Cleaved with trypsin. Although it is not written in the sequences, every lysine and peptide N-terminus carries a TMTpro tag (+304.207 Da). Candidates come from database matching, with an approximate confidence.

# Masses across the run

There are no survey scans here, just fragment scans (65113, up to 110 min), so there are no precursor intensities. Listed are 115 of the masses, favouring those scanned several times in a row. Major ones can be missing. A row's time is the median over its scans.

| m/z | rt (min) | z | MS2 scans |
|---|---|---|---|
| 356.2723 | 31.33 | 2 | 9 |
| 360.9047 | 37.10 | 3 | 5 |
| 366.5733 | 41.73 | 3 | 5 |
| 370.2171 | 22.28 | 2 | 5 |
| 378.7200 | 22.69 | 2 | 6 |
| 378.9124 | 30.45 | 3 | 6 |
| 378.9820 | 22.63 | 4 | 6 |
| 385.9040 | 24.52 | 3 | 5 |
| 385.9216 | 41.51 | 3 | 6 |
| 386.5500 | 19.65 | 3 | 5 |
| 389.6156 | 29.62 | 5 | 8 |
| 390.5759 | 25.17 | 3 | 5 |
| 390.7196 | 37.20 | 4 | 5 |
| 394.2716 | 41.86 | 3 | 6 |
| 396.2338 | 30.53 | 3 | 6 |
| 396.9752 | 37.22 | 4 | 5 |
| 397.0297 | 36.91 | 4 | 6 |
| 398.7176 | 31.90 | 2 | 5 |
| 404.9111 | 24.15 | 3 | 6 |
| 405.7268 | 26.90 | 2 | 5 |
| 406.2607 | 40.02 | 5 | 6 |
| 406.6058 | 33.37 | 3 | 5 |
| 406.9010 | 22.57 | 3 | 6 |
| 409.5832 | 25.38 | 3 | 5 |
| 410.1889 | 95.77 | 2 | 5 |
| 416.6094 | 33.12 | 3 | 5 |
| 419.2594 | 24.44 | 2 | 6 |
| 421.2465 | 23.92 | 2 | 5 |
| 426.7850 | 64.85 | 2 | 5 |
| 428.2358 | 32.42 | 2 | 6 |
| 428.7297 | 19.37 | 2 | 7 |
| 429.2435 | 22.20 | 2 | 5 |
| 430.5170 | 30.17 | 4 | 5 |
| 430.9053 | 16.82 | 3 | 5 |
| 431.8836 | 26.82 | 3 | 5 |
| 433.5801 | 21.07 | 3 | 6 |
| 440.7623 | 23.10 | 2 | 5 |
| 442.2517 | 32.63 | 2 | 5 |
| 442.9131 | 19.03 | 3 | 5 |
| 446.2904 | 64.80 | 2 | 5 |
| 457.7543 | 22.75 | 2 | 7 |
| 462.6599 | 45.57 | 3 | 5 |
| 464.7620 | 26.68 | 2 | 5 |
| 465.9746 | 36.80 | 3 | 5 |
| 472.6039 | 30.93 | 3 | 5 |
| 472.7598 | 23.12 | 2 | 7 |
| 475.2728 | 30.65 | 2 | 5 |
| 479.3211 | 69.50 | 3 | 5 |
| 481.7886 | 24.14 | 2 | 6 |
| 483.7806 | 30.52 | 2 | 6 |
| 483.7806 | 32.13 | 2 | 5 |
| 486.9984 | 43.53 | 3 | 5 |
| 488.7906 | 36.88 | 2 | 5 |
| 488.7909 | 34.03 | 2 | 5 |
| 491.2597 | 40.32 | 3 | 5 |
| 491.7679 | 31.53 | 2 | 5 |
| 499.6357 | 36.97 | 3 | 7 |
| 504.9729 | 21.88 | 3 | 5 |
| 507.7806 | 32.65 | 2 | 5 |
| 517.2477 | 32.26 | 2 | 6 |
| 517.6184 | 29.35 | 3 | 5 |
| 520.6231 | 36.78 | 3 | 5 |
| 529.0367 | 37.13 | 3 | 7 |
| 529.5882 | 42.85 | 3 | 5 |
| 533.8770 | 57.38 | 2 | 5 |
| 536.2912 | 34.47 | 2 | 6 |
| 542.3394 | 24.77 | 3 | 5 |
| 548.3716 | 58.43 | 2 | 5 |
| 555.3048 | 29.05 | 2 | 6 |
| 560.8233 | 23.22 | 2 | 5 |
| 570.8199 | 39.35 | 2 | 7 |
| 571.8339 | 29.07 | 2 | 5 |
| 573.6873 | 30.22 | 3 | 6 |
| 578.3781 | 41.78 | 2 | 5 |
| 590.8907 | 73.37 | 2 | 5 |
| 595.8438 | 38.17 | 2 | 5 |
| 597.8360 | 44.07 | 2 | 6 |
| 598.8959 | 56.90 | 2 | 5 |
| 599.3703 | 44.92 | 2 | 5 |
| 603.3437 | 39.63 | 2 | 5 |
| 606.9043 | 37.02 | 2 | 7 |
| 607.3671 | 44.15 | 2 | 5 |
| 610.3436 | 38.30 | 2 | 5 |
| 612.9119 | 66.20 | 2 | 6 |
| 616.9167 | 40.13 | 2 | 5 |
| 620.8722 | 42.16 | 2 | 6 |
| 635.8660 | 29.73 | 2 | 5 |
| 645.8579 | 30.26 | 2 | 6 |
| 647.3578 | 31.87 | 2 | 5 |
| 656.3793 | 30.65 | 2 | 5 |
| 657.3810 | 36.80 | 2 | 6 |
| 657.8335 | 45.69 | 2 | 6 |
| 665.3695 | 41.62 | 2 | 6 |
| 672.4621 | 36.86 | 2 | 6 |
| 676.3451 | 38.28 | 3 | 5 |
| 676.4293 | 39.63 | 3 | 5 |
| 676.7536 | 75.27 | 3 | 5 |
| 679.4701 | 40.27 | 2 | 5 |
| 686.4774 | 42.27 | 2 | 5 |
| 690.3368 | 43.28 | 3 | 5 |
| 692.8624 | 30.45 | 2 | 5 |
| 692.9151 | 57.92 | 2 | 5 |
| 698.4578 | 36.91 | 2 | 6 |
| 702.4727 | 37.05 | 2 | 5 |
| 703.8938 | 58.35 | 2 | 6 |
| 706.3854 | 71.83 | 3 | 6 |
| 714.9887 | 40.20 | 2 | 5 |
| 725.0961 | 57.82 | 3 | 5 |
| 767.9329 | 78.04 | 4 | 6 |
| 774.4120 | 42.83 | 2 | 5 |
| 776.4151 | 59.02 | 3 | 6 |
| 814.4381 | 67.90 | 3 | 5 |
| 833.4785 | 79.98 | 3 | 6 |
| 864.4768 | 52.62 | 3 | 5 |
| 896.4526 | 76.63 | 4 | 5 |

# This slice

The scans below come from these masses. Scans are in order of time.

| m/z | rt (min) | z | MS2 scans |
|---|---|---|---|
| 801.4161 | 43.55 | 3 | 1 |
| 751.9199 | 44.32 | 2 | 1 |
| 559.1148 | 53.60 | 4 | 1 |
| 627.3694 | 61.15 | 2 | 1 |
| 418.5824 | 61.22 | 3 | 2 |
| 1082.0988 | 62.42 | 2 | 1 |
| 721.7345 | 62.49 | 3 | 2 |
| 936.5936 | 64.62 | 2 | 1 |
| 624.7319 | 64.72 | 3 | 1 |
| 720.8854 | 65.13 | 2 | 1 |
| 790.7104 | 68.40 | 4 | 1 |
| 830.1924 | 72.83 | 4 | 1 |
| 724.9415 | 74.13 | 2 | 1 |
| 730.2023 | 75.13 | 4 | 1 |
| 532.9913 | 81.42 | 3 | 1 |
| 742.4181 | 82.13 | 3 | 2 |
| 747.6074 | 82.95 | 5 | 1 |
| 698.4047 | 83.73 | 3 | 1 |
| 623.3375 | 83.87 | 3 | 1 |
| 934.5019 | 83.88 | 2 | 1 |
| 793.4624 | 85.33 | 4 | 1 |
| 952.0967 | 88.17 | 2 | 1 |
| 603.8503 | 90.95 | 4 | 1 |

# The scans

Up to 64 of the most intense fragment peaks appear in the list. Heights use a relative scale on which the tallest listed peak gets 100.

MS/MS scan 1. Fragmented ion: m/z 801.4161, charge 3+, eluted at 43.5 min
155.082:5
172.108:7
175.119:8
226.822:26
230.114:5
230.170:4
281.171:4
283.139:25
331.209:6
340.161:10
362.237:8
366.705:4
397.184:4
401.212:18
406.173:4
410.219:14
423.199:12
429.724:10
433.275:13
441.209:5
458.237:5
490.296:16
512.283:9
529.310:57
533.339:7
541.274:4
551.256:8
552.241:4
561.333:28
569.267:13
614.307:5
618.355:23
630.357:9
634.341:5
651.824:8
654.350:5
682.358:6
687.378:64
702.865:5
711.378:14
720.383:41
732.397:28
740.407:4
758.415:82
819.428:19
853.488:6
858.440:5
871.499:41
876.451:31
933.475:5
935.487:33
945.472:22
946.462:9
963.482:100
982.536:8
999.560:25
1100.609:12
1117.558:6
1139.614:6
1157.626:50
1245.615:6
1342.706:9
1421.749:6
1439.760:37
Peaks accounted for: int(PG) 155.082; y1 175.119; int(TQ) 230.114; int(PGQ) 283.139; y3 331.209; int(PGQG) 340.161; b1 362.237; b2 433.275; int(PGQGT) 441.209; b3 490.296; y5-NH3 512.283; y5 529.310; a4 533.339; b4 561.333; int(PGQGTQ) 569.267; b5 618.355; y6 630.357; y13-H2O++ 634.341; y7 687.378; y15-H2O++ 711.378; y15++ 720.383; b6 732.397; y8-H2O 740.407; y8 758.415; b7 819.428; y9-H2O 853.488; b8-H2O 858.440; y9 871.499; b8 876.451; a9 935.487; b9-H2O 945.472; b9-NH3 946.462; b9 963.482; y10-NH3 982.536; y10 999.560; y11 1100.609; b11 1117.558; y12-H2O 1139.614; y12 1157.626; b12 1245.615; y14 1342.706; y15-H2O 1421.749; y15 1439.760
First choice: GAGAGNSGSPGQGTQLAGTPTGVR
P(correct): 0.99

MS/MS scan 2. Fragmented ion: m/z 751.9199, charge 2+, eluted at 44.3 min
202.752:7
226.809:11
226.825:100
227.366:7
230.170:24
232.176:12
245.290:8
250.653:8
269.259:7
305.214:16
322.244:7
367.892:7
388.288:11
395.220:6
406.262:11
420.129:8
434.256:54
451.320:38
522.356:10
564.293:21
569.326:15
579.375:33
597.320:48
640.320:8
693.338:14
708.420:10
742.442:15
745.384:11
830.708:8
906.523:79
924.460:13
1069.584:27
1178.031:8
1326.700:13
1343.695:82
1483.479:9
Peaks accounted for: intact tag 305.214; a1 406.262; b1 434.256; y1 451.320; y2 522.356; a2 569.326; y3 579.375; b2 597.320; y4 708.420; y6 906.523; b5 924.460; y7 1069.584
First choice: EYPTEGAK
P(correct): 0.99

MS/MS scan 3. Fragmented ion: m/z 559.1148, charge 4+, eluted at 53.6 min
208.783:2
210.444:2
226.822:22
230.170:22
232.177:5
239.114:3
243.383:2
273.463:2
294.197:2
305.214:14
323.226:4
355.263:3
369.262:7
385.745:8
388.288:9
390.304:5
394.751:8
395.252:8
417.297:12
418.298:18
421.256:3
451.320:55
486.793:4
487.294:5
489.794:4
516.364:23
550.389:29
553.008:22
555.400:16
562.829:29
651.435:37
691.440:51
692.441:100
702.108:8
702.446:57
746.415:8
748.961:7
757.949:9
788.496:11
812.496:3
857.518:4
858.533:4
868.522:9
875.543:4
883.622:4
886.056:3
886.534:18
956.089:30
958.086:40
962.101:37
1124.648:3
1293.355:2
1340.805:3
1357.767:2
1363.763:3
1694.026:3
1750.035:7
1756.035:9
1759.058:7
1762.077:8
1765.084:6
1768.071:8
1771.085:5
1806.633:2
Peaks accounted for: intact tag 305.214; b1++ 369.262; y1 451.320; y4++ 555.400; b5++ 562.829; y8++ 748.961; y2 883.622; b5 1124.648
First choice: KGNTDLLKK
P(correct): 0.90
Probable co-eluting peptide: ILGNPSHTVK, 3+, precursor 558.68. Ions: y2 550.389; y3 651.435; b4 702.446; y4 788.496; b6 886.534

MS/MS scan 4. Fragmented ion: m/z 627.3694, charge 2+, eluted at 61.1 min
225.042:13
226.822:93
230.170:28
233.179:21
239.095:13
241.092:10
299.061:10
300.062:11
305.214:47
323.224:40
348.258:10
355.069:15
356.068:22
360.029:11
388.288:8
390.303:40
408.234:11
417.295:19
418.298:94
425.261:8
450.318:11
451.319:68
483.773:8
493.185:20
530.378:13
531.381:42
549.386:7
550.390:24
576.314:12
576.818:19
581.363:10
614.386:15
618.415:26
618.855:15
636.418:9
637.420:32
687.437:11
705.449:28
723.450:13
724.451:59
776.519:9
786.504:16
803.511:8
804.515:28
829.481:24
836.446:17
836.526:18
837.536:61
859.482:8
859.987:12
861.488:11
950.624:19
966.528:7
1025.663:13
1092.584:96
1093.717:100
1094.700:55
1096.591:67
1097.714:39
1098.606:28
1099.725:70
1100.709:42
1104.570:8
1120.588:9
Peaks accounted for: intact tag 305.214; a1 390.303; y3-NH3 408.234; b1 418.298; y3 425.261; b5++ 483.773; b2 581.363; parent-NH3++ 618.855; b4 829.481; y6 836.446; b5 966.528
First choice: IYFTHLR
P(correct): 0.75

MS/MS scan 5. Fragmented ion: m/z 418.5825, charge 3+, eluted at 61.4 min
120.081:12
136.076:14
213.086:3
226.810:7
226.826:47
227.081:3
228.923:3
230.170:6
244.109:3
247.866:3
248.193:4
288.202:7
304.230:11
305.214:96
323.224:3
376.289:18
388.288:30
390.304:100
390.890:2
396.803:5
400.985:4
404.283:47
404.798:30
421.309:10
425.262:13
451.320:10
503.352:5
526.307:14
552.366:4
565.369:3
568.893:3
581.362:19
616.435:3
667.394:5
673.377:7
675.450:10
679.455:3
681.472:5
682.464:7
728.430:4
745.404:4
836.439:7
Peaks accounted for: F immonium 120.081; Y immonium 136.076; y2 288.202; intact tag 305.214; a1 390.304; y3 425.262; y4 526.307; b2 581.362; y5 673.377; b3 728.430; y6 836.439
First choice: IYFTHLR
P(correct): 0.98

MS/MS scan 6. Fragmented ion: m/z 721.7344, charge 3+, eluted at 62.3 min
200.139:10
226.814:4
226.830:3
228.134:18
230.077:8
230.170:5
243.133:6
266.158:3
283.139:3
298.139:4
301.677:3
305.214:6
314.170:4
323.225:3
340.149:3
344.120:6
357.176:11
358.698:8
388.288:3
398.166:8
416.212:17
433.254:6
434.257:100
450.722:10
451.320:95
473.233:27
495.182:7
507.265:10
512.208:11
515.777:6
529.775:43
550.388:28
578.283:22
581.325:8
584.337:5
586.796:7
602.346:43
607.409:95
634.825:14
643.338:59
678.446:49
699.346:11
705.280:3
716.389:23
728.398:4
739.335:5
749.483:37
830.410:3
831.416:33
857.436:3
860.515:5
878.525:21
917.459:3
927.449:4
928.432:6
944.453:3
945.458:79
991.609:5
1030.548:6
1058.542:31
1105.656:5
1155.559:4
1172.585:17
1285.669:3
Peaks accounted for: int(NI-CO) 200.139; int(NI) 228.134; int(ND) 230.077; int(LE) 243.133; int(PAN) 283.139; intact tag 305.214; int(LEA) 314.170; int(NDN) 344.120; int(NLE) 357.176; int(PAND) 398.166; b1 434.257; y1 451.320; int(PANDN) 512.208; y2 550.388; b3-H2O 584.337; b3 602.346; y3 607.409; y4 678.446; b4 716.389; y5 749.483; b5 831.416; y6-H2O 860.515; y6 878.525; a6 917.459; b6-H2O 927.449; b6-NH3 928.432; b6 945.458; y7 991.609; a7 1030.548; b7 1058.542; y8 1105.656; b8-NH3 1155.559; b8 1172.585; b9 1285.669
First choice: EPANDNINLEAAGVK
P(correct): 0.99

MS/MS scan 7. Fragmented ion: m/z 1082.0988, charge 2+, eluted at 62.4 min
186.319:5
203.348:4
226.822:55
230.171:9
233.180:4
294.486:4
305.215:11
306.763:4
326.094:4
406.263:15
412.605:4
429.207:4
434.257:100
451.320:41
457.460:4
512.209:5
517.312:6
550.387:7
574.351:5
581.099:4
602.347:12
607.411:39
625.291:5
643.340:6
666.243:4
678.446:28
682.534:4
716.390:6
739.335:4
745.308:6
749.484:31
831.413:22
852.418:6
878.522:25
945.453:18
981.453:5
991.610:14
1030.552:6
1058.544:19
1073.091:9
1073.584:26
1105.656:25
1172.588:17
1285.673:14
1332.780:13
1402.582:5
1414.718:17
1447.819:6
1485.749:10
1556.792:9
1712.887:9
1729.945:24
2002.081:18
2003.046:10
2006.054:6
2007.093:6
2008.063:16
The same neutral mass as scan 6, at another charge and at about the same time. Recurring here: that scan's y1, y2, y3, y4, y5, y6, y7 and y8.
Peaks accounted for: intact tag 305.215; a1 406.263; b1 434.257; y1 451.320; int(PANDN) 512.209; y2 550.387; a3 574.351; b3 602.347; y3 607.411; int(PANDNI) 625.291; y4 678.446; b4 716.390; y5 749.484; b5 831.413; y6 878.522; b6 945.453; y7 991.610; a7 1030.552; b7 1058.544; parent-H2O++ 1073.091; parent-NH3++ 1073.584; y8 1105.656; b8 1172.588; b9 1285.673; y10 1332.780; b10 1414.718; y11 1447.819; b11 1485.749; b12 1556.792; b14 1712.887; y14 1729.945
First choice: EPANDNINLEAAGVK
P(correct): 0.99

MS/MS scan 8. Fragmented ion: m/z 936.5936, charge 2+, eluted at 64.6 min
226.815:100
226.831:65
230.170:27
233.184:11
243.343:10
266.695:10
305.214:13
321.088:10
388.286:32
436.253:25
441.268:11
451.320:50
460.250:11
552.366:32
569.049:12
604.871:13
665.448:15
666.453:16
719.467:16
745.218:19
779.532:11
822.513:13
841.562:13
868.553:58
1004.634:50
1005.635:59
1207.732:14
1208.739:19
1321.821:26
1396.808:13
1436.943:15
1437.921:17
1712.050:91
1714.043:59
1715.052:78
Peaks accounted for: intact tag 305.214; b1 436.253; y1 451.320; y2 552.366; y3 665.448; b2 868.553; y6 1004.634; y6 13C 1005.635; b5 1207.732; b5 13C 1208.739
First choice: MKPEILTK
P(correct): 0.98

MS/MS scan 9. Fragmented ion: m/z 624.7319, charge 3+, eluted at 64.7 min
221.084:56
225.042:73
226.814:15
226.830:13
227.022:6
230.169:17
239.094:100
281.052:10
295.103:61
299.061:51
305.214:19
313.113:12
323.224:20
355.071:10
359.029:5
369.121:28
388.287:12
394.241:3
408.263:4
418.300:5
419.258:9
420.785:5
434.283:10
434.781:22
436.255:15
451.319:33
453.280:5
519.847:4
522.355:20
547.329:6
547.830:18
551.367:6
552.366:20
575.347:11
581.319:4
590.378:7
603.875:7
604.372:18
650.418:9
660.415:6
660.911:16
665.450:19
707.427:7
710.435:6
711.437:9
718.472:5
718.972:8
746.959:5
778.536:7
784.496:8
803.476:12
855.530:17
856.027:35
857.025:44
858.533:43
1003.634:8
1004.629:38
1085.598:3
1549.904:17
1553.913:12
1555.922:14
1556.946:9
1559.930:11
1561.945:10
Same neutral mass as scan 8, at another charge and at about the same time. Shared peaks include scan 8's b1, y1, y2, y3 and y6.
Peaks accounted for: intact tag 305.214; a1 408.263; b2++ 434.781; b1 436.255; y1 451.319; b4++ 547.830; y2 552.366; b5++ 604.372; b6++ 660.911; y3 665.450; b7++ 711.437; y7++ 718.972; y4 778.536; y6 1004.629
First choice: MKPEILTK
P(correct): 0.99

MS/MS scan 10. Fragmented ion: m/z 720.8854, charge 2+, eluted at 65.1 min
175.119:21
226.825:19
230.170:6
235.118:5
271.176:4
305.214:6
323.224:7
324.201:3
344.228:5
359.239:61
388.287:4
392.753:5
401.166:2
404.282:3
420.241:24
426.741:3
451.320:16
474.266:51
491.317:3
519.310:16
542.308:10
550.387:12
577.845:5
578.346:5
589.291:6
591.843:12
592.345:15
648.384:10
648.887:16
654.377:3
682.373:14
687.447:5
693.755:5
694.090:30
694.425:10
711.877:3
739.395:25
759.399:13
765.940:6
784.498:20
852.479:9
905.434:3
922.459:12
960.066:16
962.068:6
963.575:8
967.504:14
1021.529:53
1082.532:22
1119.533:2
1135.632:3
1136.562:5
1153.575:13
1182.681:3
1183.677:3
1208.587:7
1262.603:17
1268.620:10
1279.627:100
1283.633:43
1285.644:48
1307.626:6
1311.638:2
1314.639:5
Peaks accounted for: y1 175.119; y2-NH3 271.176; intact tag 305.214; y3 359.239; int(GIDD) 401.166; b1 420.241; y4 474.266; a2 491.317; b2 519.310; y5 589.291; a3 654.377; b3 682.373; parent-H2O++ 711.877; b4 739.395; y7 759.399; b5 852.479; y8-NH3 905.434; y8 922.459; b6 967.504; y9 1021.529; b7 1082.532; b8 1153.575
First choice: DVYGIDDALR
P(correct): 0.99

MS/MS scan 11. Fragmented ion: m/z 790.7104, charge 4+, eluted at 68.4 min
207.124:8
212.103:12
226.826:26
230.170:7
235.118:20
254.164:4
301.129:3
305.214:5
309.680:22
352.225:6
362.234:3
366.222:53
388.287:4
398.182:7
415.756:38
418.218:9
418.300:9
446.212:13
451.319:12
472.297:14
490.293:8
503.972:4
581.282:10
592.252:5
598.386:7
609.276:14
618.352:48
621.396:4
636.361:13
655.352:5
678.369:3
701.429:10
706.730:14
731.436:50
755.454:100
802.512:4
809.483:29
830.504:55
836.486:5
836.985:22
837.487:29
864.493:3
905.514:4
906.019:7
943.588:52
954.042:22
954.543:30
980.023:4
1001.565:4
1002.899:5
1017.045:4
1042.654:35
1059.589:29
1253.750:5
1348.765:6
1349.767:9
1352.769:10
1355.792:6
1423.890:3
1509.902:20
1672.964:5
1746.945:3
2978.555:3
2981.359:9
Peaks accounted for: int(PH-CO) 207.124; int(PN) 212.103; int(PH) 235.118; int(HY) 301.129; intact tag 305.214; b1 362.234; int(PHY) 398.182; int(PNPH) 446.212; y1 451.319; b2 490.293; y8+++ 503.972; y2 598.386; int(PNPHY) 609.276; b3 618.352; y5++ 621.396; y11+++ 636.361; int(PGNK) 701.429; y13+++ 706.730; b4 731.436; y8++ 755.454; a5 802.512; y4 809.483; b5 830.504; y9++ 836.985; y9++ 13C 837.487; y10++ 905.514; y10++ 13C 906.019; b6 943.588; y11++ 954.042; y11++ 13C 954.543; b7 1042.654; y13++ 1059.589; b9 1253.750; y8 1509.902; y9 1672.964
First choice: GQQLVLVPNPHYPGNKPNFK
P(correct): 0.99

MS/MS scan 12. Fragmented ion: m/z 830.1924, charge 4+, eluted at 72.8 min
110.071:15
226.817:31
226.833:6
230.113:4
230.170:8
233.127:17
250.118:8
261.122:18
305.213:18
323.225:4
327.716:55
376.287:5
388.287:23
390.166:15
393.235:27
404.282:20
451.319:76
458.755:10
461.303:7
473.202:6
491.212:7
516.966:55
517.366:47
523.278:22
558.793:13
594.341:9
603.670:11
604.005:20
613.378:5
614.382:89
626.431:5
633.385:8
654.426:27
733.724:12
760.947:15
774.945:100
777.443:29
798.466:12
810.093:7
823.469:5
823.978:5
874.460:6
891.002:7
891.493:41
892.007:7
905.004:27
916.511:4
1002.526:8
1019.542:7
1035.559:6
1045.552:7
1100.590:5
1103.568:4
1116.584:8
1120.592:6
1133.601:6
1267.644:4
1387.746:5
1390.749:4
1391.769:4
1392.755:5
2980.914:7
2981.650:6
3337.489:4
Peaks accounted for: H immonium 110.071; int(TQ) 230.113; int(PY-CO) 233.127; int(PY) 261.122; intact tag 305.213; b3++ 327.716; a1 376.287; int(PYE) 390.166; b4++ 393.235; b1 404.282; y1 451.319; b5++ 458.755; int(PYET) 491.212; b8+++ 516.966; b2 517.366; b6++ 523.278; b7++ 558.793; b10+++ 603.670; b10+++ 13C 604.005; y2 614.382; a3 626.431; int(EAK) 633.385; b3 654.426; b8++ 774.945; y3 777.443; b9++ 823.469; b9++ 13C 823.978; y4-NH3 874.460; y4 891.493; b10++ 905.004; b5 916.511; y5-NH3 1002.526; y5 1019.542; b6 1045.552; y6-NH3 1103.568; b7 1116.584; y6 1120.592
First choice: VLHMMEAKPYPYETQNYYK
P(correct): 0.99

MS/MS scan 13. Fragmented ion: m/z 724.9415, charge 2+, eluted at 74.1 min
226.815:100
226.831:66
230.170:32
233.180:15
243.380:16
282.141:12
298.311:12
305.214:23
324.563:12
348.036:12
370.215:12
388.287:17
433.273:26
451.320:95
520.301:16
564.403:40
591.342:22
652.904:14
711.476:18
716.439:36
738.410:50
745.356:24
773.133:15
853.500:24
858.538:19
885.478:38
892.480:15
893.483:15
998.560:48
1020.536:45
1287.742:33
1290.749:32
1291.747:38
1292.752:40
Peaks accounted for: intact tag 305.214; b1 433.273; y1 451.320; b2 520.301; y2 564.403; b3 591.342; y3 711.476; b4 738.410; y4 858.538; b5 885.478; b6 998.560
First choice: QSAFFLK
P(correct): 0.99

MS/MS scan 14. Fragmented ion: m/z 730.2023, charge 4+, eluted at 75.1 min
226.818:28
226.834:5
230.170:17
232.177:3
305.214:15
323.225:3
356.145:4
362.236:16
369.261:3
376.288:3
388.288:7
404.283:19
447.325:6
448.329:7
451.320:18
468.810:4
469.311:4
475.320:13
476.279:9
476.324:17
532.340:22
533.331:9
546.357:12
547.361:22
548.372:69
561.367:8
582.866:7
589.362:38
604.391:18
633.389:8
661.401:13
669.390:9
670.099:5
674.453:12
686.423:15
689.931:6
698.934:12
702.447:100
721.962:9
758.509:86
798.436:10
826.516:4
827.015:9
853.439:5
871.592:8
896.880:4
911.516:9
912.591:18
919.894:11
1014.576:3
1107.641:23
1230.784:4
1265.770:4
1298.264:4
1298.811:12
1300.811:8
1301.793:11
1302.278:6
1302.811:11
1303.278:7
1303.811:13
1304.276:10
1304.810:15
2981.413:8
Peaks accounted for: intact tag 305.214; b1++ 369.261; y1 451.320; b3++ 468.810; b3++ 13C 469.311; b4++ 533.331; b5++ 582.866; b8+++ 604.391; b6++ 633.389; y12+++ 661.401; y3 669.390; b7++ 689.931; y4 798.436; y9++ 827.015; y5 911.516; y7 1107.641; b6 1265.770
First choice: KQAEVTLKPVLESMK
P(correct): 0.99
Probable co-eluting peptide: GNLIPLPK, 2+, precursor 730.48. Ions: b2 476.279; y2 548.372; b3 589.362; b4 702.447; y4 758.509; y5 871.592

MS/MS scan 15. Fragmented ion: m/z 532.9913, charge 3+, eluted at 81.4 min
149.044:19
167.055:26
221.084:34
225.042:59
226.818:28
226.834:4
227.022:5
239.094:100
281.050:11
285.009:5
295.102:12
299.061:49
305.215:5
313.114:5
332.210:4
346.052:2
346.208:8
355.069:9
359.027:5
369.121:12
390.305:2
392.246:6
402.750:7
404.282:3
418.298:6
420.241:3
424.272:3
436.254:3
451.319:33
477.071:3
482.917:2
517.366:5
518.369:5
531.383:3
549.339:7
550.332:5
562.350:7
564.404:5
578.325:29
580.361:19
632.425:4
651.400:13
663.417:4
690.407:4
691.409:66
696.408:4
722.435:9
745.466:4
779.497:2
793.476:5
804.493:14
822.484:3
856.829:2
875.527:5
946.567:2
Peaks accounted for: intact tag 305.215; b1 392.246; y1 451.319; a2 550.332; y2-H2O 562.350; b2 578.325; y2 580.361; y3 651.400; a3 663.417; b3 691.409; y4 722.435; y5 793.476; b4 804.493; b5 875.527; b6 946.567
First choice: SWLLAAAEK
P(correct): 0.99

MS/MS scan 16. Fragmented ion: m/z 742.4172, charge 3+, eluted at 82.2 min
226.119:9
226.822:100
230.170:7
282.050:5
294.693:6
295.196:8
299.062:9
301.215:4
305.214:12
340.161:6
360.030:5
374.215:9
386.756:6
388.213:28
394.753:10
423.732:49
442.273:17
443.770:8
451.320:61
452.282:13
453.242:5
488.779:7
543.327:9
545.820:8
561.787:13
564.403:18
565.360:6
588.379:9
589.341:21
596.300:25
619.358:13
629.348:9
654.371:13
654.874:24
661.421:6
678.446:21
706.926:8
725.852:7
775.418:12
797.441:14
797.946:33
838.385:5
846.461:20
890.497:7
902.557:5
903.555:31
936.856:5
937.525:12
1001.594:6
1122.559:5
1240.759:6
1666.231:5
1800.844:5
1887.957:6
Peaks accounted for: int(PQ) 226.119; intact tag 305.214; int(PQN) 340.161; b3++ 388.213; b4++ 423.732; b1 442.273; y5-NH3++ 443.770; y1 451.320; y5++ 452.282; int(LPQN) 453.242; b6++ 561.787; y2 564.403; b2 589.341; b7-H2O++ 596.300; y3-NH3 661.421; y3 678.446; b3 775.418; b4 846.461; y5 903.555; b6 1122.559
First choice: HFWAFESLPQNIK
P(correct): 0.99

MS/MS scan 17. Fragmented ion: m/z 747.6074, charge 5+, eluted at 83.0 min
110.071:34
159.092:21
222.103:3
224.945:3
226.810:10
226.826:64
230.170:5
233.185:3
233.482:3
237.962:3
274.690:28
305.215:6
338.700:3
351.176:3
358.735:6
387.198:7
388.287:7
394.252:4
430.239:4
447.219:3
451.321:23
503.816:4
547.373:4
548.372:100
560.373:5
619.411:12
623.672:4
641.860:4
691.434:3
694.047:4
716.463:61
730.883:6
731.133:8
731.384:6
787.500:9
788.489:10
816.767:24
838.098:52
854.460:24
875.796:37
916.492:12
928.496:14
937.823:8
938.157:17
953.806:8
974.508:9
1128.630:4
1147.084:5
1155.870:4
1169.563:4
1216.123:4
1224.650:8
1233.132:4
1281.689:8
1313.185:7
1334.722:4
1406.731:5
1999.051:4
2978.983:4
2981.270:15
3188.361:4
Peaks accounted for: none made
First choice: unidentified

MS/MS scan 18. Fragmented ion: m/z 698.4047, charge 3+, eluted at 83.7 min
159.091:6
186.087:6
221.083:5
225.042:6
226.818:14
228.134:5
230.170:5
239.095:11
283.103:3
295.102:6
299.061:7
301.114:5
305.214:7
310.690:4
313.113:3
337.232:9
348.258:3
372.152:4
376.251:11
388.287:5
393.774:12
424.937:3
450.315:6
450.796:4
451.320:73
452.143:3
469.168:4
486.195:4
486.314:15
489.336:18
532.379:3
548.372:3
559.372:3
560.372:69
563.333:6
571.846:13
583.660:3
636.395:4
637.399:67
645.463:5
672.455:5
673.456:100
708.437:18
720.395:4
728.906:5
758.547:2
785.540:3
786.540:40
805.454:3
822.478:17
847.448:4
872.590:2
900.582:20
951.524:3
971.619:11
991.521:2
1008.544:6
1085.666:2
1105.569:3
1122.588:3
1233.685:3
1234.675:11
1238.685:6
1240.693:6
Peaks accounted for: W immonium 159.091; int(NA) 186.087; int(LN) 228.134; int(NGE-H2O) 283.103; int(NGE) 301.114; intact tag 305.214; y2-NH3++ 310.690; a1 348.258; int(ANGE) 372.152; b1 376.251; y1 451.320; b2 489.336; a3 532.379; b3 560.372; y2 637.399; a4 645.463; b4 673.456; y3 708.437; a5 758.547; b5 786.540; y4-NH3 805.454; y4 822.478; a6 872.590; b6 900.582; y5 951.524; b7 971.619; y6-NH3 991.521; y6 1008.544; b8 1085.666; y7-NH3 1105.569; y7 1122.588
First choice: ALALLNANGENAWK
P(correct): 0.99

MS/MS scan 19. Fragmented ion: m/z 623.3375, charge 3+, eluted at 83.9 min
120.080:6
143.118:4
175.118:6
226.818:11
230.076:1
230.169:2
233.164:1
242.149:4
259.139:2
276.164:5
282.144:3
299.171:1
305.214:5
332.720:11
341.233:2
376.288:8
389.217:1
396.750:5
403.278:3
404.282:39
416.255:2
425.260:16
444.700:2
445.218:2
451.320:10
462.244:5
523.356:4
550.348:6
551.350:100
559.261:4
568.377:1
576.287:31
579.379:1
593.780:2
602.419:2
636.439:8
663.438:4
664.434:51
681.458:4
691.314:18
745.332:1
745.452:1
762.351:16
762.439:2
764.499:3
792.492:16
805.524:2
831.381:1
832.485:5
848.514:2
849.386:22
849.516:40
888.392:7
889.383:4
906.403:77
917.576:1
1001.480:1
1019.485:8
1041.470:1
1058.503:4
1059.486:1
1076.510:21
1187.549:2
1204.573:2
Peaks accounted for: F immonium 120.080; y1 175.118; int(DN) 230.076; int(LQ) 242.149; y2-NH3 259.139; y2 276.164; int(LQG) 299.171; intact tag 305.214; a1 376.288; int(FLQ) 389.217; b1 404.282; y8-H2O++ 444.700; y3-NH3 445.218; y3 462.244; a2 523.356; b2 551.350; y4-NH3 559.261; y4 576.287; y11-H2O++ 593.780; a3 636.439; b3 664.434; y5 691.314; y6 762.351; a4 764.499; b4 792.492; b5-NH3 832.485; y7 849.386; b5 849.516; y8-H2O 888.392; y8-NH3 889.383; y8 906.403; y9-H2O 1001.480; y9 1019.485; y10-H2O 1058.503; y10-NH3 1059.486; y10 1076.510; y11-NH3 1187.549; y11 1204.573
First choice: VFLQGLGSADNWTR
P(correct): 0.99

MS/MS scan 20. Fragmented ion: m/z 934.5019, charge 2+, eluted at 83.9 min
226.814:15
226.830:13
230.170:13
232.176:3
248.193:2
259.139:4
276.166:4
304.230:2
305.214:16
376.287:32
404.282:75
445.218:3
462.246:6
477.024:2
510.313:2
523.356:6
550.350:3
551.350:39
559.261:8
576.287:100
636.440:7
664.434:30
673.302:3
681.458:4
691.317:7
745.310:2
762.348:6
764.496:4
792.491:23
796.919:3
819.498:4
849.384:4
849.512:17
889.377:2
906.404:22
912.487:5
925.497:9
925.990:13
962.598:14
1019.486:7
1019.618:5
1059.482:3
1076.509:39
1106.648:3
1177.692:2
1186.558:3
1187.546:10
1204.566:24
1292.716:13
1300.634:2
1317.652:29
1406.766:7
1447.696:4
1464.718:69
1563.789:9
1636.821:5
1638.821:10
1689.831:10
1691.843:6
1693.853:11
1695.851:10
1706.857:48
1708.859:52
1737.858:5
Same neutral mass as scan 19, at another charge and at about the same time. Shared peaks include that scan's y4, y5, y6, y7, y8, y9, y10 and y11.
Peaks accounted for: y2-NH3 259.139; y2 276.166; intact tag 305.214; a1 376.287; b1 404.282; y3-NH3 445.218; y3 462.246; a2 523.356; b2 551.350; y4-NH3 559.261; y4 576.287; a3 636.440; b3 664.434; y5-H2O 673.302; y5 691.317; y6 762.348; a4 764.496; b4 792.491; y7 849.384; b5 849.512; y8-NH3 889.377; y8 906.404; parent-H2O++ 925.497; parent-NH3++ 925.990; b6 962.598; y9 1019.486; b7 1019.618; y10-NH3 1059.482; y10 1076.509; b8 1106.648; b9 1177.692; y11-H2O 1186.558; y11-NH3 1187.546; y11 1204.566; b10 1292.716; y12-NH3 1300.634; y12 1317.652; b11 1406.766; y13-NH3 1447.696; y13 1464.718
First choice: VFLQGLGSADNWTR
P(correct): 0.99

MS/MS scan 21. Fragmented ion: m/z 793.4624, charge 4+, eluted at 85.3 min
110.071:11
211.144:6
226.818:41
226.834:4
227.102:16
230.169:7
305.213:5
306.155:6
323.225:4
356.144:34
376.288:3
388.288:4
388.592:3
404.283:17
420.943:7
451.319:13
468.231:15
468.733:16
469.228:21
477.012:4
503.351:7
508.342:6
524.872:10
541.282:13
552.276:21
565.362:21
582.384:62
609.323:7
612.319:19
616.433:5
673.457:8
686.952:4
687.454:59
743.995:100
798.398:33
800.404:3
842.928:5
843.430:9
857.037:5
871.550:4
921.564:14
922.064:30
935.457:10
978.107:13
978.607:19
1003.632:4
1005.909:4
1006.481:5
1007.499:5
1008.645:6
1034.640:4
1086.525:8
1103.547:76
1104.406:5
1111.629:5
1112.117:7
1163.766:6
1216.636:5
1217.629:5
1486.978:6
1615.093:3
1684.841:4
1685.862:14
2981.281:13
Peaks accounted for: H immonium 110.071; int(PL) 211.144; int(PE) 227.102; intact tag 305.213; int(PAH) 306.155; int(PEE) 356.144; a1 376.288; b1 404.283; y8++ 468.231; y8++ 13C 468.733; int(LPEE) 469.228; b2 503.351; b4++ 524.872; y5 541.282; y10++ 552.276; b5++ 582.384; y6 612.319; b3 616.433; b7++ 687.454; b8++ 743.995; y7 798.398; y15++ 842.928; y15++ 13C 843.430; b10++ 857.037; b11++ 921.564; b11++ 13C 922.064; y8 935.457; b12++ 978.107; b12++ 13C 978.607; b13++ 1034.640; y10-NH3 1086.525; y10 1103.547; b5 1163.766; y11 1216.636; y11 13C 1217.629; b8 1486.978; y15 1684.841
First choice: VVLKDPLLPEELLPAHWAGHTAR
P(correct): 0.99

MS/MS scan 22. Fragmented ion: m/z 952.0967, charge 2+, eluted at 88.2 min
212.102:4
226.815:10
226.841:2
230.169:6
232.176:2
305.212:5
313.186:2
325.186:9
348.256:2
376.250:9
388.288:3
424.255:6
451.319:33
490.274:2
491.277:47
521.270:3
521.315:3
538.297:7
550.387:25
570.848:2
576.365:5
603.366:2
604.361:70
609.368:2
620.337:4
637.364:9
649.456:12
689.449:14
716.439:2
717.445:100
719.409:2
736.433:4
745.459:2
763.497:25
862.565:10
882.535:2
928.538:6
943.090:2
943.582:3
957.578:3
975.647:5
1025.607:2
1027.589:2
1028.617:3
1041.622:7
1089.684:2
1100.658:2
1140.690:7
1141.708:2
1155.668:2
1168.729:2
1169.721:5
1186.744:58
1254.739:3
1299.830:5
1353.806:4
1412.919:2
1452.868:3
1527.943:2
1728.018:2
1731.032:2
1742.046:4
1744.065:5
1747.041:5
Peaks accounted for: int(PN) 212.102; intact tag 305.212; int(VNV) 313.186; int(IPN) 325.186; a1 348.256; b1 376.250; int(PNLV) 424.255; y1 451.319; b2 491.277; int(PNLVN) 538.297; y2 550.387; a3 576.365; b3 604.361; int(PNLVNV) 637.364; y3 649.456; a4 689.449; b4 717.445; y4 763.497; y5 862.565; b6 928.538; parent-H2O++ 943.090; parent-NH3++ 943.582; y6 975.647; b7 1041.622; y7 1089.684; b8 1140.690; y8-NH3 1169.721; y8 1186.744; b9 1254.739; y9 1299.830; b10 1353.806; y10 1412.919; b11 1452.868; y11 1527.943
First choice: ADLIPNLVNVVK
P(correct): 0.99

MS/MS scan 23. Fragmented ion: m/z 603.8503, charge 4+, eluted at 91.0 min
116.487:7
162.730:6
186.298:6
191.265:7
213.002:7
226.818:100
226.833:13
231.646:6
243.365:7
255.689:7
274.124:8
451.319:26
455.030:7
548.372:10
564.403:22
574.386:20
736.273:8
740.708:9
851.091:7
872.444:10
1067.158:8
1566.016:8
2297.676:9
Peaks accounted for: none made
First choice: unassigned

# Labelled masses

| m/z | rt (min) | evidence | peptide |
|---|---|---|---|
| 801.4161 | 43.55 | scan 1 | GAGAGNSGSPGQGTQLAGTPTGVR |
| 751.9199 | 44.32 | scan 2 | EYPTEGAK |
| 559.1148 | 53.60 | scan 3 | KGNTDLLKK |
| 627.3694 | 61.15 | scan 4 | IYFTHLR (uncertain) |
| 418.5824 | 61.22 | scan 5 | IYFTHLR |
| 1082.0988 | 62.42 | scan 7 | EPANDNINLEAAGVK |
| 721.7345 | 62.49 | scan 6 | EPANDNINLEAAGVK |
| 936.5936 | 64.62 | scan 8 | MKPEILTK |
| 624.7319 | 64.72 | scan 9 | MKPEILTK |
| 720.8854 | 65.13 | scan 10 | DVYGIDDALR |
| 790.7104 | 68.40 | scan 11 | GQQLVLVPNPHYPGNKPNFK |
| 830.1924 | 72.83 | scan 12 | VLHMMEAKPYPYETQNYYK |
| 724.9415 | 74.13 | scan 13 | QSAFFLK |
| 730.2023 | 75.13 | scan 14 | KQAEVTLKPVLESMK |
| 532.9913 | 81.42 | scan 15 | SWLLAAAEK |
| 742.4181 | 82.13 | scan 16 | HFWAFESLPQNIK |
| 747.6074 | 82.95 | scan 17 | no label |
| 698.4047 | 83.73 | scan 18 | ALALLNANGENAWK |
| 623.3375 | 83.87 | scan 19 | VFLQGLGSADNWTR |
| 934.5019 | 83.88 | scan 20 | VFLQGLGSADNWTR |
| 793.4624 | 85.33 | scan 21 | VVLKDPLLPEELLPAHWAGHTAR |
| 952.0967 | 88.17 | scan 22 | ADLIPNLVNVVK |
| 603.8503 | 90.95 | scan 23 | no label |